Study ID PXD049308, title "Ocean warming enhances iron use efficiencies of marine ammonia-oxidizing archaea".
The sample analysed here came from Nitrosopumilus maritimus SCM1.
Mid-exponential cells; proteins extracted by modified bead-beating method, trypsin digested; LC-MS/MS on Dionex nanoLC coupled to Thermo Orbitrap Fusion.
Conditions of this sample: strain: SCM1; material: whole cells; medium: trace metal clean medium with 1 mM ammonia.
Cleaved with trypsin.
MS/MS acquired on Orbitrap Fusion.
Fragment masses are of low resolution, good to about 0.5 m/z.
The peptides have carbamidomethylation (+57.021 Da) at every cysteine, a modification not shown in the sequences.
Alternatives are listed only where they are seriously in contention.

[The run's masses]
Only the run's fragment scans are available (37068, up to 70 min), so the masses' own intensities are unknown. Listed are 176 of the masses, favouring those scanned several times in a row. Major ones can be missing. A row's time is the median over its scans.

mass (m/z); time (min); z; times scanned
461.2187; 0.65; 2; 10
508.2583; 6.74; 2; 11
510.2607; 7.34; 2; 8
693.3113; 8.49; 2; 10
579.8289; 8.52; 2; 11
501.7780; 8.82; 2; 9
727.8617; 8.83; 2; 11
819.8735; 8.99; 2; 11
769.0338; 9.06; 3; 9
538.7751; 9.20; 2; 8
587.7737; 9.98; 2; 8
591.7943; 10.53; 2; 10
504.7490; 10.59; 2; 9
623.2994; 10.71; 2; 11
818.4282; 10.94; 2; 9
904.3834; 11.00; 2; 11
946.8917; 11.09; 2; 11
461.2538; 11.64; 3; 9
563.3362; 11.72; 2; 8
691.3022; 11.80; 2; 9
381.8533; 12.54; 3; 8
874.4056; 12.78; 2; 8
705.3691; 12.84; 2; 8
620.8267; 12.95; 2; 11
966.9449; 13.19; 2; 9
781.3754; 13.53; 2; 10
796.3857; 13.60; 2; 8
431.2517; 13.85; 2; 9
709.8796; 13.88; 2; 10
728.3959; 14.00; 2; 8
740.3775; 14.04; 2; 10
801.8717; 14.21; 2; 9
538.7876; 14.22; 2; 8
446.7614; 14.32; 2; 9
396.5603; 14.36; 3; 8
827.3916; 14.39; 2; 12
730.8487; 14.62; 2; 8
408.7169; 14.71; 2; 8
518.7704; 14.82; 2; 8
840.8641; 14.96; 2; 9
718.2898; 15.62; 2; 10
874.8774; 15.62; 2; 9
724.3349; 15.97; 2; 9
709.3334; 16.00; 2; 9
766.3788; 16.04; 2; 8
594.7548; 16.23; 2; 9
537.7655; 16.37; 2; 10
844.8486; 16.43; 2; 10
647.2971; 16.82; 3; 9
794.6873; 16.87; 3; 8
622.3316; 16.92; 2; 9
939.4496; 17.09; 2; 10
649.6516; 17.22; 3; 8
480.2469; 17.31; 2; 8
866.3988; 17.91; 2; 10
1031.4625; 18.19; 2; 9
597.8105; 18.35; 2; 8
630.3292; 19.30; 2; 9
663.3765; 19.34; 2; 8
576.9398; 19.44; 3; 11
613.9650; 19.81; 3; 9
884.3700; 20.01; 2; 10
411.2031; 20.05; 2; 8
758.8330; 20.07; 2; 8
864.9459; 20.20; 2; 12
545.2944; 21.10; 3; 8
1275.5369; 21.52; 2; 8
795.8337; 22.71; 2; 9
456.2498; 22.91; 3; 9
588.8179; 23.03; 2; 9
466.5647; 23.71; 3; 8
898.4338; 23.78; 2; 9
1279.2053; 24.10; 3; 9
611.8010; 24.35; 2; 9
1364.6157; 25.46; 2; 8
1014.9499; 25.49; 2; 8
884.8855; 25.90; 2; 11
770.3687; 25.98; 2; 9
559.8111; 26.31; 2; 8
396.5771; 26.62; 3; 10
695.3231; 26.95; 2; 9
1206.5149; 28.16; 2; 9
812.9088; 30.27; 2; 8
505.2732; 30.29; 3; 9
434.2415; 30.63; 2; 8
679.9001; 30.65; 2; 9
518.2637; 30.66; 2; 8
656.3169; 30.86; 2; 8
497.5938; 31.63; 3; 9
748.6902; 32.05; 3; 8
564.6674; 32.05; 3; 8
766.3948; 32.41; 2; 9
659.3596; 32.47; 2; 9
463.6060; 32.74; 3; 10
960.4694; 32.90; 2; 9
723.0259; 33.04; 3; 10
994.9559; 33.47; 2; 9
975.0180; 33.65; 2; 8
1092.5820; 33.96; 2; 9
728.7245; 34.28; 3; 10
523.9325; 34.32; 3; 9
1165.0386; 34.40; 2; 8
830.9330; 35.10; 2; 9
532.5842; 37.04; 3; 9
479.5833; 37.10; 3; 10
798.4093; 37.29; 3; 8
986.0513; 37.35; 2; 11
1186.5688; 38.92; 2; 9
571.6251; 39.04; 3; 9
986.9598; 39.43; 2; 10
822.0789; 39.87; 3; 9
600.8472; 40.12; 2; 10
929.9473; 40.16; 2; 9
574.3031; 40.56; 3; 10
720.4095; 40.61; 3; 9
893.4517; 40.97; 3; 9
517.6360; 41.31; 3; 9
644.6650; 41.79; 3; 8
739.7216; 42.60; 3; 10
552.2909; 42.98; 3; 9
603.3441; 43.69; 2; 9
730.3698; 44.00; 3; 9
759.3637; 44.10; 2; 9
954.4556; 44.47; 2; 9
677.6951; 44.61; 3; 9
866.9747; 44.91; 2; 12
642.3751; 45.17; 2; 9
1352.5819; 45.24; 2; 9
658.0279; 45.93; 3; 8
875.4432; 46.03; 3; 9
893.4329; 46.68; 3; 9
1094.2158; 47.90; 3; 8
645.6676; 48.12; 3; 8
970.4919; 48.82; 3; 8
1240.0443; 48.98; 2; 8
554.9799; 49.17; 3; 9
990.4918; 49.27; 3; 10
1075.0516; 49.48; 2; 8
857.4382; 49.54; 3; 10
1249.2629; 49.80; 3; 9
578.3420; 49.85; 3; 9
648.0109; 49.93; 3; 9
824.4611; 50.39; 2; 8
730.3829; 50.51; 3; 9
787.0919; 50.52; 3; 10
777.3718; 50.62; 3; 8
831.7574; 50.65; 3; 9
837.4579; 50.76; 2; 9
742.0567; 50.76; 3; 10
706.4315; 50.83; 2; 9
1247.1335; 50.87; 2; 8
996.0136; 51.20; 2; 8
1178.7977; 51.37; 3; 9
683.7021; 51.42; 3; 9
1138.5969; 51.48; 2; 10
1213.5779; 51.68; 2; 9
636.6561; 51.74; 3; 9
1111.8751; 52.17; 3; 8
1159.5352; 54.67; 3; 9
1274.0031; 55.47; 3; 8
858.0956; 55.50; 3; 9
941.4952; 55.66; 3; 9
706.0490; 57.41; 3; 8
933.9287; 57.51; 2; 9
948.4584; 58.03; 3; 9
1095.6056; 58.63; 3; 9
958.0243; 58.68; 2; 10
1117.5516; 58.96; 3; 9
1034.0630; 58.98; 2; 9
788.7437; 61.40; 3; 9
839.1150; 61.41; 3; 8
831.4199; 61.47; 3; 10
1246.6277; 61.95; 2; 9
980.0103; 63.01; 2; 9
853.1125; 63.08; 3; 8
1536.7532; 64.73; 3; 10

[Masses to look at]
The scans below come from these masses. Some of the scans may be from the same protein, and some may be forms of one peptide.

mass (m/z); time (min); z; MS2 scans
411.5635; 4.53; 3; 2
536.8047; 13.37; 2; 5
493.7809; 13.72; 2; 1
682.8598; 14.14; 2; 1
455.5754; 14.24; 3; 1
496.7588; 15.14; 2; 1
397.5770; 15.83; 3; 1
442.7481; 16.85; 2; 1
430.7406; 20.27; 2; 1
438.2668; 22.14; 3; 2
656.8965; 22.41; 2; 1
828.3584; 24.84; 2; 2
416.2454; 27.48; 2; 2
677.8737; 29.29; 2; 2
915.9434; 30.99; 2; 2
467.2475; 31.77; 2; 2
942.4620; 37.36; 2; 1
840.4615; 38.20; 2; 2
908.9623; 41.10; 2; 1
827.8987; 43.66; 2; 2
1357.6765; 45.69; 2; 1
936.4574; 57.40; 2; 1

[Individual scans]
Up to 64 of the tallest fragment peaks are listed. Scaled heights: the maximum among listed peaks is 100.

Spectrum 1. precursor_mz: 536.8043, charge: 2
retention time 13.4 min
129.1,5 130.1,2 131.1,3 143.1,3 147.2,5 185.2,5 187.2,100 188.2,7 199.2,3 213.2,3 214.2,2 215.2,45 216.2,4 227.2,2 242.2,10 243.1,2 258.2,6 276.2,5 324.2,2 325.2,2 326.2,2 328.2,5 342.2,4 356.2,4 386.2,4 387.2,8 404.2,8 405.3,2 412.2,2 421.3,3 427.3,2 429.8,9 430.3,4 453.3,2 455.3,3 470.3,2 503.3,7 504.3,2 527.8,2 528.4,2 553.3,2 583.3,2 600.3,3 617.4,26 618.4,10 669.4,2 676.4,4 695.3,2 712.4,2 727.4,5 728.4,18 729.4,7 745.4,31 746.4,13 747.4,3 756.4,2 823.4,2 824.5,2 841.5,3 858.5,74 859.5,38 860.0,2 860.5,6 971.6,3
Ions assigned: 147.2 = y1 +K, 276.2 = y2 +E, 404.2 = y3 +Q, 503.3 = y4 +V, 617.4 = y5 +N, 745.4 = y6 +Q, 858.5 = y7 +L, 429.8 = y7^2, 971.6 = y8 +L, 215.2 = b2 +TL, 328.2 = b3 +L, 669.4 = b6 +QNV, 129.1 = y1-H2O, 258.2 = y2-H2O, 386.2 = y3-H2O, 387.2 = y3-NH3, 600.3 = y5-NH3, 727.4 = y6-H2O, 728.4 = y6-NH3, 841.5 = y7-NH3, 187.2 = a2, 405.3 = y3 M+1, 504.3 = y4 M+1, 618.4 = y5 M+1, 729.4 = y6-NH3 M+1, 746.4 = y6 M+1, 859.5 = y7 M+1
Match: TLLQNVQEK (prob. 99%)
Protein: Translation initiation factor 2 subunit alpha (Nmar_0077, A9A116)

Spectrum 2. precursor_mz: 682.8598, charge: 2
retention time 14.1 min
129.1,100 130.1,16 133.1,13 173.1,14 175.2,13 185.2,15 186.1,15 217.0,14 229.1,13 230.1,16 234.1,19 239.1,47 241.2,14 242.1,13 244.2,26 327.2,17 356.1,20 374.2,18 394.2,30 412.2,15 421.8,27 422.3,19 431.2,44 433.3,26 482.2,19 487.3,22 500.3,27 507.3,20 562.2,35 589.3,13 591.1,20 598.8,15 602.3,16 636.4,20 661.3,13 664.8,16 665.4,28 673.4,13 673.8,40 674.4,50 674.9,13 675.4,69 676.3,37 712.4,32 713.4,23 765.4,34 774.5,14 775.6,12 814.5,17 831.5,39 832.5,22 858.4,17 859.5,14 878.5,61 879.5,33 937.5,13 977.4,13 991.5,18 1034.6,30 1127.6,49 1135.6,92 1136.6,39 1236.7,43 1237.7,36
Ions assigned: 234.1 = y2 +SK, 394.2 = y3 +C, 507.3 = y4 +I, 636.4 = y5 +E, 765.4 = y6 +E, 878.5 = y7 +I, 977.4 = y8 +V, 1034.6 = y9 +G, 1135.6 = y10 +T, 1236.7 = y11 +T, 230.1 = b2 +KT, 487.3 = b5 +TGV, 858.4 = b8 +IEE, 129.1 = y1-H2O, 712.4 = b7-NH3, 673.8 = prec-H2O^2, 879.5 = y7 M+1, 1136.6 = y10 M+1, 1237.7 = y11 M+1
Match: KTTGVIEEICSK (prob. 99%)
Protein: Translation initiation factor 2 subunit alpha (Nmar_0077, A9A116)

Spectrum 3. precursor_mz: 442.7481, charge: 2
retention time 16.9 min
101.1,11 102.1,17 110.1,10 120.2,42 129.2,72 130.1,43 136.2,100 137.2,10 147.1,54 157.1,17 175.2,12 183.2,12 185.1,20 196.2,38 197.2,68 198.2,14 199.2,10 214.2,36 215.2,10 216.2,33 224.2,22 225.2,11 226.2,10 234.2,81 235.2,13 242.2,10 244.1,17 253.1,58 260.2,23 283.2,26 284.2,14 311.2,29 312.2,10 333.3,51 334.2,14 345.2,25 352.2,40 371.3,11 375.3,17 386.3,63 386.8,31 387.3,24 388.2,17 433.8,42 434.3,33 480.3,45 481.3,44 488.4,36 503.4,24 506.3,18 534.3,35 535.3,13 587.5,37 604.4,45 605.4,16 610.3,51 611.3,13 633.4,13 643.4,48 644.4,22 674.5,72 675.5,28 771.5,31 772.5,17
Ions assigned: 147.1 = y1 +K, 234.2 = y2 +S, 333.3 = y3 +V, 480.3 = y4 +F, 643.4 = y5 +Y, 242.2 = b2 +QI, 129.2 = y1-H2O, 224.2 = b2-H2O, 534.3 = b4-H2O, 633.4 = b5-H2O, 101.1 = a1, 214.2 = a2, 433.8 = prec-H2O^2, 120.2 = immonium F, 136.2 = immonium Y, 644.4 = y5 M+1
Match: QIYFVSK (prob. 99%)
Protein: Acetate--CoA ligase (Nmar_0701, A9A4A8)

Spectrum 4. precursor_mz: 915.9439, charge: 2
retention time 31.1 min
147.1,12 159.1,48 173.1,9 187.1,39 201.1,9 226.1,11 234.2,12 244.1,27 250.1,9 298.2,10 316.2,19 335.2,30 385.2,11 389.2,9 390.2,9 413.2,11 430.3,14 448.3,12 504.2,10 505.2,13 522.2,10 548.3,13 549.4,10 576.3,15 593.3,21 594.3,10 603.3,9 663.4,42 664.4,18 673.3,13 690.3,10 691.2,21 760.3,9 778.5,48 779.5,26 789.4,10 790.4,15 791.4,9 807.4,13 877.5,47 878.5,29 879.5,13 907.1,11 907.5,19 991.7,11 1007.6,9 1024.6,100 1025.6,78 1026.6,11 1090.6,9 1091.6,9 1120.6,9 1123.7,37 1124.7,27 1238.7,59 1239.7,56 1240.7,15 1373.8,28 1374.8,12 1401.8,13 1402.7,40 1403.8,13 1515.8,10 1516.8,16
Ions assigned: 147.1 = y1 +K, 234.2 = y2 +S, 335.2 = y3 +T, 448.3 = y4 +I, 549.4 = y5 +T, 663.4 = y7 +GG, 778.5 = y8 +D, 877.5 = y9 +V, 1024.6 = y10 +F, 1123.7 = y11 +V, 1238.7 = y12 +D, 1401.8 = y13 +Y, 1515.8 = y14 +N, 187.1 = b2 +SV, 316.2 = b3 +E, 430.3 = b4 +N, 593.3 = b5 +Y, 807.4 = b7 +DV, 1007.6 = y10-NH3, 298.2 = b3-H2O, 413.2 = b4-NH3, 576.3 = b5-NH3, 690.3 = b6-H2O, 691.2 = b6-NH3, 789.4 = b7-H2O, 790.4 = b7-NH3, 159.1 = a2, 907.1 = prec-H2O^2, 594.3 = b5 M+1, 664.4 = y7 M+1, 779.5 = y8 M+1, 791.4 = b7-NH3 M+1, 878.5 = y9 M+1, 1025.6 = y10 M+1, 1124.7 = y11 M+1, 1239.7 = y12 M+1
Match: SVENYDVFVDGGTITSK (prob. 99%)
Protein: L-threonylcarbamoyladenylate synthase (Nmar_1427, A9A3R1)

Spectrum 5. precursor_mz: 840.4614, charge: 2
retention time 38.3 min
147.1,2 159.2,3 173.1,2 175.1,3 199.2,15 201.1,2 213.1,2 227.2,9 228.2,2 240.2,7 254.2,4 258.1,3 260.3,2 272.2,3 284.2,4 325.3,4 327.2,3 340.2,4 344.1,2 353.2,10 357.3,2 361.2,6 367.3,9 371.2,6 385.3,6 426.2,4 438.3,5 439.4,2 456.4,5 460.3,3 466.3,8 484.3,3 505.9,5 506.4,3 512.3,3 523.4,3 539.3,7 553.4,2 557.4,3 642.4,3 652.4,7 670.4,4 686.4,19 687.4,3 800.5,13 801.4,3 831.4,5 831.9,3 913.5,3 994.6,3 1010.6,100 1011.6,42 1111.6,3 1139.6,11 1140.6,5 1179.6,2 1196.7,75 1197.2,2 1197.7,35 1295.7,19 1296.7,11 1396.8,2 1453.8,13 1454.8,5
Ions assigned: 175.1 = y1 +R, 361.2 = y2 +W, 460.3 = y3 +V, 686.4 = y5 +PE, 800.5 = y6 +N, 913.5 = y7 +I, 1010.6 = y8 +P, 505.9 = y8^2, 1139.6 = y9 +E, 1196.7 = y10 +G, 1295.7 = y11 +V, 1396.8 = y12 +T, 1453.8 = y13 +G, 227.2 = b2 +LL, 284.2 = b3 +G, 385.3 = b4 +T, 484.3 = b5 +V, 670.4 = b7 +GE, 994.6 = b10 +PIN, 1179.6 = y10-NH3, 367.3 = b4-H2O, 466.3 = b5-H2O, 523.4 = b6-H2O, 652.4 = b7-H2O, 199.2 = a2, 357.3 = a4, 456.4 = a5, 642.4 = a7, 159.2 = immonium W, 687.4 = y5 M+1, 801.4 = y6 M+1, 1011.6 = y8 M+1, 1140.6 = y9 M+1, 1296.7 = y11 M+1, 1454.8 = y13 M+1
Match: LLGTVGEPINPEVWR (prob. 99%)
Protein: Acetate--CoA ligase (Nmar_0701, A9A4A8)

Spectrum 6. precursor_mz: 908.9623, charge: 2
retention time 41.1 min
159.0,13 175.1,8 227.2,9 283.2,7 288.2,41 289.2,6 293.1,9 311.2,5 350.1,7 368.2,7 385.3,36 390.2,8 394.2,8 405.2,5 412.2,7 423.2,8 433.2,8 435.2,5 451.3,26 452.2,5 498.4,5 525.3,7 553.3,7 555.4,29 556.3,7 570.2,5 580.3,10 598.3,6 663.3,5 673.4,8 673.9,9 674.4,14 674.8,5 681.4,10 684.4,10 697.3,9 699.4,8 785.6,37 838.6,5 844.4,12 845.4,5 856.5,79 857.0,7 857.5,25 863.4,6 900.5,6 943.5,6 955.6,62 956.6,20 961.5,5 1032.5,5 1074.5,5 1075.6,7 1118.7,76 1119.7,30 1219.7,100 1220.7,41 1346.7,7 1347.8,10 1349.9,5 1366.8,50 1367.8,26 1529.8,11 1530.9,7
Ions assigned: 175.1 = y1 +R, 385.3 = y3 +PL, 498.4 = y4 +L, 555.4 = y5 +G, 684.4 = y6 +E, 785.6 = y7 +T, 856.5 = y8 +A, 955.6 = y9 +V, 1118.7 = y10 +Y, 1219.7 = y11 +T, 1366.8 = y12 +F, 1529.8 = y13 +Y, 159.0 = b2 +TG, 451.3 = b4 +EY, 598.3 = b5 +F, 699.4 = b6 +T, 961.5 = b8 +YV, 1032.5 = b9 +A, 368.2 = y3-NH3, 838.6 = y8-H2O, 1349.9 = y12-NH3, 433.2 = b4-H2O, 580.3 = b5-H2O, 681.4 = b6-H2O, 844.4 = b7-H2O, 943.5 = b8-H2O, 423.2 = a4, 570.2 = a5, 288.2 = b3 or y2, 452.2 = b4 M+1, 556.3 = y5 M+1, 956.6 = y9 M+1, 1119.7 = y10 M+1, 1220.7 = y11 M+1, 1367.8 = y12 M+1, 1530.9 = y13 M+1
Match: TGEYFTYVATEGLPLR (prob. 99%)
Protein: Conserved hypothetical secreted protein (Nmar_0713, A9A4C0)

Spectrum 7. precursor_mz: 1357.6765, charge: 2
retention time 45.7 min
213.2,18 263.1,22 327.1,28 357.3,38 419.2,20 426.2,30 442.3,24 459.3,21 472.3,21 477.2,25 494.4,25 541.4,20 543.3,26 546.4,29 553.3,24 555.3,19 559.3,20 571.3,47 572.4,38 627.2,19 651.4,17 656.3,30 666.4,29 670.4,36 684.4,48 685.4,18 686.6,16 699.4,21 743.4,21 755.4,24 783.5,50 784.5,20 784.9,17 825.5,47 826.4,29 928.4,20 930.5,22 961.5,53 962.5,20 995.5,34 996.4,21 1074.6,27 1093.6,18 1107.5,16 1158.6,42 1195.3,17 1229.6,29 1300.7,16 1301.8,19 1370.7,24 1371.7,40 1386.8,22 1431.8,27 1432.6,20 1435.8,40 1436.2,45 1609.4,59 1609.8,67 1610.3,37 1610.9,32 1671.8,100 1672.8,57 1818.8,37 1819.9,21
Ions assigned: 494.4 = y4, 825.5 = y7 +GCN, 995.5 = y9 +GI, 1158.6 = y10 +Y, 1671.8 = y15, 1818.8 = y16 +F, 213.2 = b2 +VI, 571.3 = b6, 684.4 = b7 +I, 783.5 = b8 +V, 477.2 = y4-NH3, 553.3 = b6-H2O, 666.4 = b7-H2O, 543.3 = a6, 755.4 = a8, 685.4 = b7 M+1, 784.5 = b8 M+1, 826.4 = y7 M+1, 996.4 = y9 M+1, 1672.8 = y15 M+1, 1819.9 = y16 M+1
Match: VIEDGGIVIFPTDTVYGIGCNPYSK (prob. 90%)
Protein: L-threonylcarbamoyladenylate synthase (Nmar_1427, A9A3R1)

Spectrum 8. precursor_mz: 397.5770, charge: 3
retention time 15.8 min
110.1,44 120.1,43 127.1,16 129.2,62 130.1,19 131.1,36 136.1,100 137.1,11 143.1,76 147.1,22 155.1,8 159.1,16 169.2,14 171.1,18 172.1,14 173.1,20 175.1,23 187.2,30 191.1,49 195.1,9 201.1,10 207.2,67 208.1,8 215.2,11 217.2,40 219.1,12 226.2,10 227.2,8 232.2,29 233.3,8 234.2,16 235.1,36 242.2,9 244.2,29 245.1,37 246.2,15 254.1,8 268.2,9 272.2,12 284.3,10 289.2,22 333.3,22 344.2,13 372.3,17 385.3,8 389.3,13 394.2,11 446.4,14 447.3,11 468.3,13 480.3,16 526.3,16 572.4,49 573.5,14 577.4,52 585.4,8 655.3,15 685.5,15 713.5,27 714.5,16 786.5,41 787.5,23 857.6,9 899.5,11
Ions assigned: 147.1 = y1 +K, 244.2 = y2 +P, 372.3 = y3 +K, 572.4 = y5 +SI, 685.5 = y6 +I, 786.5 = y7 +T, 394.2 = y7^2, 857.6 = y8 +A, 235.1 = b2 +AY, 129.2 = y1-H2O, 226.2 = y2-H2O, 468.3 = y4-NH3, 207.2 = a2, 136.1 = immonium Y, 573.5 = y5 M+1, 787.5 = y7 M+1
Match: AYVATISIKPK (prob. 99%)
Protein: Conserved hypothetical secreted protein (Nmar_0713, A9A4C0)

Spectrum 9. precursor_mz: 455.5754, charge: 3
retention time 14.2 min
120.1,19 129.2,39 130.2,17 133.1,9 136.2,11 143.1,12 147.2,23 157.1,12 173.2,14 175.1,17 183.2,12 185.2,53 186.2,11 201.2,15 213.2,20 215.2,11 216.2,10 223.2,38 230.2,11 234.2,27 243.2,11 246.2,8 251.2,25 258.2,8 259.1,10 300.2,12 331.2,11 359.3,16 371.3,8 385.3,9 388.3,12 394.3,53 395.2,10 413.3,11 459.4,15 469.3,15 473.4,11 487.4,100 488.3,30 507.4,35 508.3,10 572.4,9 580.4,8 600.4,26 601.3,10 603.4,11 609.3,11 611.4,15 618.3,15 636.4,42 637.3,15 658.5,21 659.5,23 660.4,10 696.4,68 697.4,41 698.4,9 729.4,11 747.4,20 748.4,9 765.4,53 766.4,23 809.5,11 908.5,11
The same neutral mass as scan 2, in a different charge state and at about the same time. Shared peaks include scan 2's b2, b5, y2, y3, y4, y5 and y6.
Ions assigned: 147.2 = y1 +K, 234.2 = y2 +S, 394.3 = y3 +C, 507.4 = y4 +I, 636.4 = y5 +E, 765.4 = y6 +E, 230.2 = b2 +KT, 331.2 = b3 +T, 388.3 = b4 +G, 487.4 = b5 +V, 600.4 = b6 +I, 729.4 = b7 +E, 129.2 = y1-H2O, 618.3 = y5-H2O, 213.2 = b2-NH3, 371.3 = b4-NH3, 459.4 = a5, 395.2 = y3 M+1, 488.3 = b5 M+1, 508.3 = y4 M+1, 601.3 = b6 M+1, 637.3 = y5 M+1, 766.4 = y6 M+1
Match: KTTGVIEEICSK (prob. 99%)
Protein: Translation initiation factor 2 subunit alpha (Nmar_0077, A9A116)

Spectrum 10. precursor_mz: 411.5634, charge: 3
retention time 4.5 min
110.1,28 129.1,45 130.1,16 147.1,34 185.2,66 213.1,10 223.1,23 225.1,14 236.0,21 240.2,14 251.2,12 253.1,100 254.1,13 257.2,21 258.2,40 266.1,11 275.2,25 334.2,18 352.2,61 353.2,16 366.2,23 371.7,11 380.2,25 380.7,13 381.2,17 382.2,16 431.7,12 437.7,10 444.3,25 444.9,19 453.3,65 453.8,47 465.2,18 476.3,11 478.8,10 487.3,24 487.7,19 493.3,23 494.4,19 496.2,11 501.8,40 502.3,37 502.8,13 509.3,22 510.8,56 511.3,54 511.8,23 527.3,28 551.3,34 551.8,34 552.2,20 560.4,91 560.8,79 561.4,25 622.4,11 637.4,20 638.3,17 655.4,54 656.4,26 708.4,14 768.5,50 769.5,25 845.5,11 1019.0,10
Ions assigned: 147.1 = y1 +K, 275.2 = y2 +Q, 527.3 = y4 +DH, 655.4 = y5 +K, 768.5 = y6 +I, 453.3 = y7^2 +H, 510.8 = y8^2 +D, 560.4 = y9^2 +V, 213.1 = b2 +IV, 465.2 = b4 +DH, 129.1 = y1-H2O, 509.3 = y4-H2O, 185.2 = a2, 257.2 = y2-H2O or y6^3, 110.1 = immonium H, 656.4 = y5 M+1, 769.5 = y6 M+1
Match: IVDHIKDHQK (prob. 90%)
Protein: Adenylate kinase (adkA, A9A5A0)

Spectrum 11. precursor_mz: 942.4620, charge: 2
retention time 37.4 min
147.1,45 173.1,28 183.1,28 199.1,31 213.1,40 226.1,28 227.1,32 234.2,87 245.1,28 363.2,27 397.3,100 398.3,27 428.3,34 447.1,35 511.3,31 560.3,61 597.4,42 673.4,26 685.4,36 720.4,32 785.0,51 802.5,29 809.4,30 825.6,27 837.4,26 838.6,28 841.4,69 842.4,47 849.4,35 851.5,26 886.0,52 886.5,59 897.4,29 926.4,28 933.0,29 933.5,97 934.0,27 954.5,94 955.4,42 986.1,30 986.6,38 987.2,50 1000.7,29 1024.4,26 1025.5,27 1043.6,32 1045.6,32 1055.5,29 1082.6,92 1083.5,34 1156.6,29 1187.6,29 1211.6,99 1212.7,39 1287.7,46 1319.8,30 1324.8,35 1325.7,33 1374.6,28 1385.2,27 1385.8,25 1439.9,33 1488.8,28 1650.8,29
Ions assigned: 147.1 = y1 +K, 234.2 = y2 +S, 397.3 = y3 +Y, 597.4 = y5 +SI, 841.4 = y7 +ED, 954.5 = y8 +L, 1082.6 = y9 +K, 1211.6 = y10 +E, 1324.8 = y11 +I, 1439.9 = y12 +D, 720.4 = y12^2, 785.0 = y13^2 +E, 886.0 = y15^2 +SD, 560.3 = b5, 673.4 = b6 +I, 802.5 = b7 +E, 1043.6 = b9 +KL, 1287.7 = b11 +ED, 1374.6 = b12 +S, 1650.8 = b14 +IY, 183.1 = b2-H2O, 1025.5 = b9-H2O, 173.1 = a2, 933.5 = prec-H2O^2, 398.3 = y3 M+1, 842.4 = y7 M+1, 955.4 = y8 M+1, 1083.5 = y9 M+1, 1212.7 = y10 M+1, 1325.7 = y11 M+1
Match: LSDEDIEKLEDSIYSK (prob. 99%)
Protein: Translation initiation factor 2 subunit alpha (Nmar_0077, A9A116)

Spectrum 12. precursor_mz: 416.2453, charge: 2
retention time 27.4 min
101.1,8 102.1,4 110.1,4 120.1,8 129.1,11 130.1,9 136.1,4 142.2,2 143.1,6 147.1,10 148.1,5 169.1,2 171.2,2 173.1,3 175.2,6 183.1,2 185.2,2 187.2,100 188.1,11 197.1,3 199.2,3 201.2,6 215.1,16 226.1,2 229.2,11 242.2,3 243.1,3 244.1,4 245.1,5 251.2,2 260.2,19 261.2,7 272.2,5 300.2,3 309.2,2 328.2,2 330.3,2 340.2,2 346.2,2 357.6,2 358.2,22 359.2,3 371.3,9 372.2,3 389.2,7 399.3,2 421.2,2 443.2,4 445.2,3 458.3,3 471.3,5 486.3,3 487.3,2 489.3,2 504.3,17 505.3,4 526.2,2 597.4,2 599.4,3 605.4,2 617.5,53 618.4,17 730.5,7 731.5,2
Ions assigned: 147.1 = y1 +K, 260.2 = y2 +L, 389.2 = y3 +E, 504.3 = y4 +D, 617.5 = y5 +L, 730.5 = y6 +L, 215.1 = b2 +TL, 443.2 = b4 +LD, 129.1 = y1-H2O, 242.2 = y2-H2O, 371.3 = y3-H2O, 486.3 = y4-H2O, 599.4 = y5-H2O, 197.1 = b2-H2O, 187.2 = a2, 505.3 = y4 M+1, 618.4 = y5 M+1, 731.5 = y6 M+1
Match: TLLDELK (prob. 99%)
Protein: Translation initiation factor 2 subunit alpha (Nmar_0077, A9A116)

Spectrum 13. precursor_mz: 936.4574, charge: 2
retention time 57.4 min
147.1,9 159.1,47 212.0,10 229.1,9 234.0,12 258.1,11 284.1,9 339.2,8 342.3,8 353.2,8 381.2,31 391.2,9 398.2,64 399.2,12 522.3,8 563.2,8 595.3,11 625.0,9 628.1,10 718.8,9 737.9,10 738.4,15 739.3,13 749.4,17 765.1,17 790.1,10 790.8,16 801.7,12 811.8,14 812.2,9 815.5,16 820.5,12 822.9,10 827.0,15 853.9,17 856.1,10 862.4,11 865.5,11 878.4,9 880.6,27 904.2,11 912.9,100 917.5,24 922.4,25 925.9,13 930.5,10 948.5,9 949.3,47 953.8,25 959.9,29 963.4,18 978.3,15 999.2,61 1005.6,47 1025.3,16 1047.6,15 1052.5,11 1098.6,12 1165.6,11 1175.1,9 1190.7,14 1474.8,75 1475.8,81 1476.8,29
Ions assigned: 147.1 = y1 +K, 391.2 = y3 +DE, 563.2 = y5 +GD, 749.4 = y6 +W, 862.4 = y7 +L, 963.4 = y8 +T, 595.3 = y10^2 +LL, 1474.8 = y13 +PGM, 737.9 = y13^2, 212.0 = b2 +NP, 398.2 = b3 +W, 258.1 = y2-H2O, 381.2 = b3-NH3, 159.1 = immonium W, 399.2 = b3 M+1, 1475.8 = y13 M+1
Match: NPWPGMLLTLWGDDEK (prob. 99%)
Protein: Acetate--CoA ligase (Nmar_0701, A9A4A8)

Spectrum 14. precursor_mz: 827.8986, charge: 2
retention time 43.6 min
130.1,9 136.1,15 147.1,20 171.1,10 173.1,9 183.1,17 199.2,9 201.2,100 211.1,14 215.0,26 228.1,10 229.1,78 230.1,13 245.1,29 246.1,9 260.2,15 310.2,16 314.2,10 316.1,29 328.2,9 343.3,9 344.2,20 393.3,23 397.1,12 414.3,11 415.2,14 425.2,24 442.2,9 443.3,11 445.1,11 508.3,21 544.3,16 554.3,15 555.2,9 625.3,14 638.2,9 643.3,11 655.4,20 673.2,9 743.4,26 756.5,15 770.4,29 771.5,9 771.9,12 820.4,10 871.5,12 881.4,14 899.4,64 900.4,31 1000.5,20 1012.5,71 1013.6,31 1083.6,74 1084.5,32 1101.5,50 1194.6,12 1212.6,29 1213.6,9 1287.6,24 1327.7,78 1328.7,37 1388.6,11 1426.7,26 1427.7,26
Ions assigned: 147.1 = y1 +K, 393.3 = y3 +FV, 508.3 = y4 +D, 655.4 = y5 +F, 770.4 = y6 +D, 899.4 = y7 +E, 1012.5 = y8 +I, 1083.6 = y9 +A, 1212.6 = y10 +E, 1327.7 = y11 +D, 1426.7 = y12 +V, 229.1 = b2 +EV, 328.2 = b3 +V, 443.3 = b4 +D, 643.3 = b6 +EA, 756.5 = b7 +I, 1000.5 = b9 +ED, 130.1 = y1-NH3, 228.1 = y2-H2O, 638.2 = y5-NH3, 881.4 = y7-H2O, 1194.6 = y10-H2O, 211.1 = b2-H2O, 310.2 = b3-H2O, 425.2 = b4-H2O, 554.3 = b5-H2O, 625.3 = b6-H2O, 201.2 = a2, 415.2 = a4, 544.3 = a5, 771.5 = y6 M+1, 900.4 = y7 M+1, 1013.6 = y8 M+1, 1084.5 = y9 M+1, 1213.6 = y10 M+1, 1328.7 = y11 M+1, 1427.7 = y12 M+1
Match: EVVDEAIEDFDFVK (prob. 99%)
Protein: Acetate--CoA ligase (Nmar_0701, A9A4A8)

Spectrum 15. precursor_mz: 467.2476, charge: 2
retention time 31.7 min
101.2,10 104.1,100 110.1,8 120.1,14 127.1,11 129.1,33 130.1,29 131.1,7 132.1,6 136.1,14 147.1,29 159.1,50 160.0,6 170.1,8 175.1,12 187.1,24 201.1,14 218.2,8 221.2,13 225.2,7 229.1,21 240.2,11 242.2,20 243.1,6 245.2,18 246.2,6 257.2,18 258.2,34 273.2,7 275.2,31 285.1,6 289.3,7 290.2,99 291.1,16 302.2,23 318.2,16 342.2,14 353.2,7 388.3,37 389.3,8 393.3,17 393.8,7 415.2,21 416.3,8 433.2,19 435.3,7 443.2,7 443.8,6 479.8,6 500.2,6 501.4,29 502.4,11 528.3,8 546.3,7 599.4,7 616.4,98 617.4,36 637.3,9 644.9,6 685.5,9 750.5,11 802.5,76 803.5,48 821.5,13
Ions assigned: 147.1 = y1 +K, 275.2 = y2 +Q, 388.3 = y3 +L, 501.4 = y4 +I, 616.4 = y5 +D, 802.5 = y6 +W, 318.2 = b2 +MW, 433.2 = b3 +D, 546.3 = b4 +I, 129.1 = y1-H2O, 257.2 = y2-H2O, 258.2 = y2-NH3, 599.4 = y5-NH3, 415.2 = b3-H2O, 528.3 = b4-H2O, 290.2 = a2, 159.1 = immonium W, 389.3 = y3 M+1, 416.3 = b3-H2O M+1, 502.4 = y4 M+1, 617.4 = y5 M+1, 803.5 = y6 M+1
Match: MWDILQK (prob. 99%)
Protein: Acetate--CoA ligase (Nmar_0701, A9A4A8)

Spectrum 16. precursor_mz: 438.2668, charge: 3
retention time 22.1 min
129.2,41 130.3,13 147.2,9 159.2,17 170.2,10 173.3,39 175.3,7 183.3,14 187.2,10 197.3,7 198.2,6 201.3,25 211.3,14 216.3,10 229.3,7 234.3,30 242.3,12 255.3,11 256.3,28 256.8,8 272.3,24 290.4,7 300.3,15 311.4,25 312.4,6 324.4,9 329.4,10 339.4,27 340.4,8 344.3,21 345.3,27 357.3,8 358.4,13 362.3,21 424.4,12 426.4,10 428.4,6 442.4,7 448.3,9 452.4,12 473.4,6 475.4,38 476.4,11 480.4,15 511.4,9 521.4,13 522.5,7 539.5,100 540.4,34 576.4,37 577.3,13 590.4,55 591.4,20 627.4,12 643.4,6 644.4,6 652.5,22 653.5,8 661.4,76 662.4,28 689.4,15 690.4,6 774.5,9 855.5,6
Ions assigned: 147.2 = y1 +K, 234.3 = y2 +S, 362.3 = y3 +Q, 475.4 = y4 +I, 590.4 = y5 +D, 661.4 = y6 +A, 774.5 = y7 +I, 201.3 = b2 +SL, 329.4 = b3 +K, 426.4 = b4 +P, 539.5 = b5 +I, 652.5 = b6 +I, 129.2 = y1-H2O, 216.3 = y2-H2O, 344.3 = y3-H2O, 345.3 = y3-NH3, 643.4 = y6-H2O, 521.4 = b5-H2O, 173.3 = a2, 511.4 = a5, 591.4 = y5 M+1, 653.5 = b6 M+1, 662.4 = y6 M+1
Match: SLKPIIADIQSK (prob. 99%)
Protein: Translation initiation factor 2 subunit alpha (Nmar_0077, A9A116)

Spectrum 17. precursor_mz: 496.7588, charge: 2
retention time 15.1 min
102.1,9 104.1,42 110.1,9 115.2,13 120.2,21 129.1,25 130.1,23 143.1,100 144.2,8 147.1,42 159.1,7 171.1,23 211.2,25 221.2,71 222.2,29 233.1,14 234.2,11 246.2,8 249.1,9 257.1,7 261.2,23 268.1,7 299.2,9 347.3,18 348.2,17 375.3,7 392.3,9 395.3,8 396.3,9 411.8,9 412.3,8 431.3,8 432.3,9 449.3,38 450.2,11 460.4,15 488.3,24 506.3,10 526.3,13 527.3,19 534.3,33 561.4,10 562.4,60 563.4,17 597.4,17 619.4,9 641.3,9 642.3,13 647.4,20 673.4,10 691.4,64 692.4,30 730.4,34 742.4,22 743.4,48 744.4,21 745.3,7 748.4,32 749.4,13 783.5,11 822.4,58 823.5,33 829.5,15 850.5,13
Ions assigned: 147.1 = y1 +K, 234.2 = y2 +S, 348.2 = y3 +N, 449.3 = y4 +T, 562.4 = y5 +I, 691.4 = y6 +E, 822.4 = y7 +M, 411.8 = y7^2, 171.1 = b2 +GI, 129.1 = y1-H2O, 432.3 = y4-NH3, 673.4 = y6-H2O, 526.3 = b5-H2O, 742.4 = b7-NH3, 829.5 = b8-NH3, 143.1 = a2, 104.1 = immonium M, 450.2 = y4 M+1, 563.4 = y5 M+1, 692.4 = y6 M+1, 823.5 = y7 M+1
Match: GIMEITNSK (prob. 99%)
Protein: Translation initiation factor 2 subunit alpha (Nmar_0077, A9A116)

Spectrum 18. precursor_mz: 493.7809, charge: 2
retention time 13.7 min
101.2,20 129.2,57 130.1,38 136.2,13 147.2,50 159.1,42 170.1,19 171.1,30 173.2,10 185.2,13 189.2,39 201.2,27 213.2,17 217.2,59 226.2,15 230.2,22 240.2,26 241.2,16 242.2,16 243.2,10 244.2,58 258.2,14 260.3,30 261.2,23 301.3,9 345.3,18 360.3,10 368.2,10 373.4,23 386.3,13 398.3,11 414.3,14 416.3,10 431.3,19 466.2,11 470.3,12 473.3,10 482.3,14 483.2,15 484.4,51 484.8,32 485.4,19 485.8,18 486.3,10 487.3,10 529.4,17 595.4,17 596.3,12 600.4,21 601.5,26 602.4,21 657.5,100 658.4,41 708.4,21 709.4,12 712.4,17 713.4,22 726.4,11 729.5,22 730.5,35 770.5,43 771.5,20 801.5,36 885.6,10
Ions assigned: 147.2 = y1 +K, 244.2 = y2 +P, 345.3 = y3 +T, 416.3 = y4 +A, 529.4 = y5 +I, 600.4 = y6 +A, 657.5 = y7 +G, 770.5 = y8 +I, 885.6 = y9 +D, 217.2 = b2 +TD, 129.2 = y1-H2O, 226.2 = y2-H2O, 398.3 = y4-H2O, 189.2 = a2, 484.4 = prec-H2O^2, 658.4 = y7 M+1, 771.5 = y8 M+1
Match: TDIGAIATPK (prob. 99%)
Protein: Acetate--CoA ligase (Nmar_0701, A9A4A8)

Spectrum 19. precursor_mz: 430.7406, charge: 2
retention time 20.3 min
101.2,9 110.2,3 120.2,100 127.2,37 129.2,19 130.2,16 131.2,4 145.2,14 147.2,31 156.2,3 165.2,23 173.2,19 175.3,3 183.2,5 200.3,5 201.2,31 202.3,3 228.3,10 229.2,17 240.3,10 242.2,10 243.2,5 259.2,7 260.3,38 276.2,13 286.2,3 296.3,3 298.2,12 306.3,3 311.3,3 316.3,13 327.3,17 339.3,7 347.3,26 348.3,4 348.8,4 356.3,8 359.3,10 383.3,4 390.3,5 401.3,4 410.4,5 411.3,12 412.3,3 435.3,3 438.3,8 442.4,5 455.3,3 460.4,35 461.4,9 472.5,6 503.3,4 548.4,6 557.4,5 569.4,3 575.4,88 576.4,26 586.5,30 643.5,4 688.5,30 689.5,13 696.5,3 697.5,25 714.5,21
Ions assigned: 147.2 = y1 +K, 260.3 = y2 +L, 347.3 = y3 +S, 460.4 = y4 +L, 575.4 = y5 +D, 688.5 = y6 +I, 173.2 = b2 +GD, 286.2 = b3 +I, 401.3 = b4 +D, 714.5 = b7 +LSL, 129.2 = y1-H2O, 242.2 = y2-H2O, 442.4 = y4-H2O, 557.4 = y5-H2O, 383.3 = b4-H2O, 696.5 = b7-H2O, 145.2 = a2, 461.4 = y4 M+1, 576.4 = y5 M+1, 689.5 = y6 M+1
Match: GDIDLSLK (prob. 99%)
Protein: Translation initiation factor 2 subunit alpha (Nmar_0077, A9A116)

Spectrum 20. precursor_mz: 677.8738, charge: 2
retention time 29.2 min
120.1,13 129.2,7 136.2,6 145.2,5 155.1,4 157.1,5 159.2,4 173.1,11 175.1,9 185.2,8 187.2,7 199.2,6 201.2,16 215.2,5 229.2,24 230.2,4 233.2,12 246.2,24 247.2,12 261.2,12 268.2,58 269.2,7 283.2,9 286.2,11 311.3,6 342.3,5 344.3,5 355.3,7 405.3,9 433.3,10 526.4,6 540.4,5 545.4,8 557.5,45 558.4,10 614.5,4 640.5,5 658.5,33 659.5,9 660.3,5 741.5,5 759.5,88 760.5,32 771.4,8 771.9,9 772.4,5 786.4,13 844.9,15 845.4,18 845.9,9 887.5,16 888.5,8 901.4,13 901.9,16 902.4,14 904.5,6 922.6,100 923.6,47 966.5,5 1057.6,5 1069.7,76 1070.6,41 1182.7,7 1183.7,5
Ions assigned: 175.1 = y1 +R, 557.5 = y5, 658.5 = y6 +T, 759.5 = y7 +T, 922.6 = y8 +Y, 1069.7 = y9 +F, 1182.7 = y10 +I, 173.1 = b2 +AT, 286.2 = b3 +I, 433.3 = b4 +F, 157.1 = y1-H2O, 342.3 = y3-NH3, 540.4 = y5-NH3, 640.5 = y6-H2O, 741.5 = y7-H2O, 904.5 = y8-H2O, 526.4 = y9-H2O^2, 155.1 = b2-H2O, 268.2 = b3-H2O, 145.2 = a2, 405.3 = a4, 120.1 = immonium F, 136.2 = immonium Y, 558.4 = y5 M+1, 659.5 = y6 M+1, 760.5 = y7 M+1, 923.6 = y8 M+1, 1070.6 = y9 M+1, 1183.7 = y10 M+1
Match: ATIFYTTPTALR (prob. 98%)
Protein: Acetate--CoA ligase (Nmar_0701, A9A4A8)

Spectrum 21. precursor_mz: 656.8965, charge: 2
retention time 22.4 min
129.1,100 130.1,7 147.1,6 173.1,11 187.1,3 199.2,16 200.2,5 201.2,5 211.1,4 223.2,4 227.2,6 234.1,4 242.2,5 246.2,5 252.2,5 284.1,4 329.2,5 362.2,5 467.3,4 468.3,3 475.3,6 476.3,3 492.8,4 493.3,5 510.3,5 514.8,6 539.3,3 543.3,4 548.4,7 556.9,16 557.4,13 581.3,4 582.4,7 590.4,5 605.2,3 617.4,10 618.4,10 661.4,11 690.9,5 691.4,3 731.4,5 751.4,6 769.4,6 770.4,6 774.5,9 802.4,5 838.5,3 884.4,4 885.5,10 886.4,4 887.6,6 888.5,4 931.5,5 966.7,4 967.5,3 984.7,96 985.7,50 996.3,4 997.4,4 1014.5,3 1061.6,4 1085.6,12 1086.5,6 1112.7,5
Same neutral mass as scan 16, at another charge and at about the same time. Shared peaks include that scan's b5, y1, y2, y3, y4, y5, y6 and y7.
Ions assigned: 147.1 = y1 +K, 234.1 = y2 +S, 362.2 = y3 +Q, 475.3 = y4 +I, 590.4 = y5 +D, 661.4 = y6 +A, 774.5 = y7 +I, 887.6 = y8 +I, 984.7 = y9 +P, 492.8 = y9^2, 1112.7 = y10 +K, 556.9 = y10^2, 201.2 = b2 +SL, 329.2 = b3 +K, 539.3 = b5 +PI, 838.5 = b8 +IAD, 129.1 = y1-H2O, 966.7 = y9-H2O, 1061.6 = b10-H2O, 173.1 = a2, 985.7 = y9 M+1
Match: SLKPIIADIQSK (prob. 99%)
Protein: Translation initiation factor 2 subunit alpha (Nmar_0077, A9A116)

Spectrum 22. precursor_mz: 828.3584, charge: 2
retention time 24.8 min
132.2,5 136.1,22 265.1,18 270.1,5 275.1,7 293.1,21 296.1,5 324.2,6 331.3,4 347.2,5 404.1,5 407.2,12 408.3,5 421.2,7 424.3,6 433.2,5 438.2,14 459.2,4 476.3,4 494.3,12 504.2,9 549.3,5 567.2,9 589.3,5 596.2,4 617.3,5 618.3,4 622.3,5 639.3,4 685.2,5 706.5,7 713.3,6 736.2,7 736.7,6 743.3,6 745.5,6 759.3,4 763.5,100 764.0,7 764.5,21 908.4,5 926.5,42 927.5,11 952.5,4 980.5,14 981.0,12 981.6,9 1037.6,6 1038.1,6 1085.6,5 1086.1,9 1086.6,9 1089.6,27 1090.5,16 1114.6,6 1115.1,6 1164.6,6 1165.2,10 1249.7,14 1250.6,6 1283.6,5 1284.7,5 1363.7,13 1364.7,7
Ions assigned: 331.3 = y3 +ALK, 494.3 = y4 +Y, 763.5 = y7 +PGD, 926.5 = y8 +Y, 1089.6 = y9 +Y, 1249.7 = y10 +C, 1363.7 = y11 +N, 293.1 = b2 +YE, 407.2 = b3 +N, 567.2 = b4 +C, 476.3 = y4-H2O, 745.5 = y7-H2O, 275.1 = b2-H2O, 549.3 = b4-H2O, 713.3 = b5-NH3, 265.1 = a2, 927.5 = y8 M+1, 1090.5 = y9 M+1, 1250.6 = y10 M+1, 1364.7 = y11 M+1
Match: YENCYYPGDYALK (prob. 99%)
Protein: Acetate--CoA ligase (Nmar_0701, A9A4A8)

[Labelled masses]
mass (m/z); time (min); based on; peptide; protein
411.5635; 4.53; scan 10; IVDHIKDHQK; adkA
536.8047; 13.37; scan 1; TLLQNVQEK; Translation initiation factor 2 subunit alpha (A9A116)
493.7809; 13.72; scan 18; TDIGAIATPK; Acetate--CoA ligase (A9A4A8)
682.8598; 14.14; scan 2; KTTGVIEEICSK; Translation initiation factor 2 subunit alpha (A9A116)
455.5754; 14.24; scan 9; KTTGVIEEICSK; Translation initiation factor 2 subunit alpha (A9A116)
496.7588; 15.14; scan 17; GIMEITNSK; Translation initiation factor 2 subunit alpha (A9A116)
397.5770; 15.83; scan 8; AYVATISIKPK; Conserved hypothetical secreted protein (A9A4C0)
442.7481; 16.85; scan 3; QIYFVSK; Acetate--CoA ligase (A9A4A8)
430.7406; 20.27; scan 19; GDIDLSLK; Translation initiation factor 2 subunit alpha (A9A116)
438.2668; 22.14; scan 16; SLKPIIADIQSK; Translation initiation factor 2 subunit alpha (A9A116)
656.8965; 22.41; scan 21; SLKPIIADIQSK; Translation initiation factor 2 subunit alpha (A9A116)
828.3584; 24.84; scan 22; YENCYYPGDYALK; Acetate--CoA ligase (A9A4A8)
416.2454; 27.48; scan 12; TLLDELK; Translation initiation factor 2 subunit alpha (A9A116)
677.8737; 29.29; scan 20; ATIFYTTPTALR; Acetate--CoA ligase (A9A4A8)
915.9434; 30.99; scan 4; SVENYDVFVDGGTITSK; L-threonylcarbamoyladenylate synthase (A9A3R1)
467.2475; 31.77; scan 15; MWDILQK; Acetate--CoA ligase (A9A4A8)
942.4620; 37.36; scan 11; LSDEDIEKLEDSIYSK; Translation initiation factor 2 subunit alpha (A9A116)
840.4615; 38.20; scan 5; LLGTVGEPINPEVWR; Acetate--CoA ligase (A9A4A8)
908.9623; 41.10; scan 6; TGEYFTYVATEGLPLR; Conserved hypothetical secreted protein (A9A4C0)
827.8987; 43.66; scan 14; EVVDEAIEDFDFVK; Acetate--CoA ligase (A9A4A8)
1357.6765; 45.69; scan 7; VIEDGGIVIFPTDTVYGIGCNPYSK; L-threonylcarbamoyladenylate synthase (A9A3R1)
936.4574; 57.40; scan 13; NPWPGMLLTLWGDDEK; Acetate--CoA ligase (A9A4A8)

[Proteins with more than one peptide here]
- Scans 1, 2, 9, 11, 12, 16, 17, 19 and 21: 7 peptides of Translation initiation factor 2 subunit alpha (Nmar_0077, A9A116). These scans cover residues 76-83, 105-113, 116-131, 158-169, 179-187, 197-203 and 233-244 of its 265 residues.
- Scans 3, 5, 13, 14, 15, 18, 20 and 22: 8 peptides of Acetate--CoA ligase (Nmar_0701, A9A4A8). These scans cover residues 184-197, 323-329, 332-343, 363-377, 451-466, 475-487 and 569-585 of its 638 residues.
- Scans 4 and 7: 2 peptides of L-threonylcarbamoyladenylate synthase (Nmar_1427, A9A3R1). These scans cover residues 16-40 and 153-169 of its 198 residues.
- Scans 6 and 8: 2 peptides of Conserved hypothetical secreted protein (Nmar_0713, A9A4C0). These scans cover residues 80-106 of its 153 residues.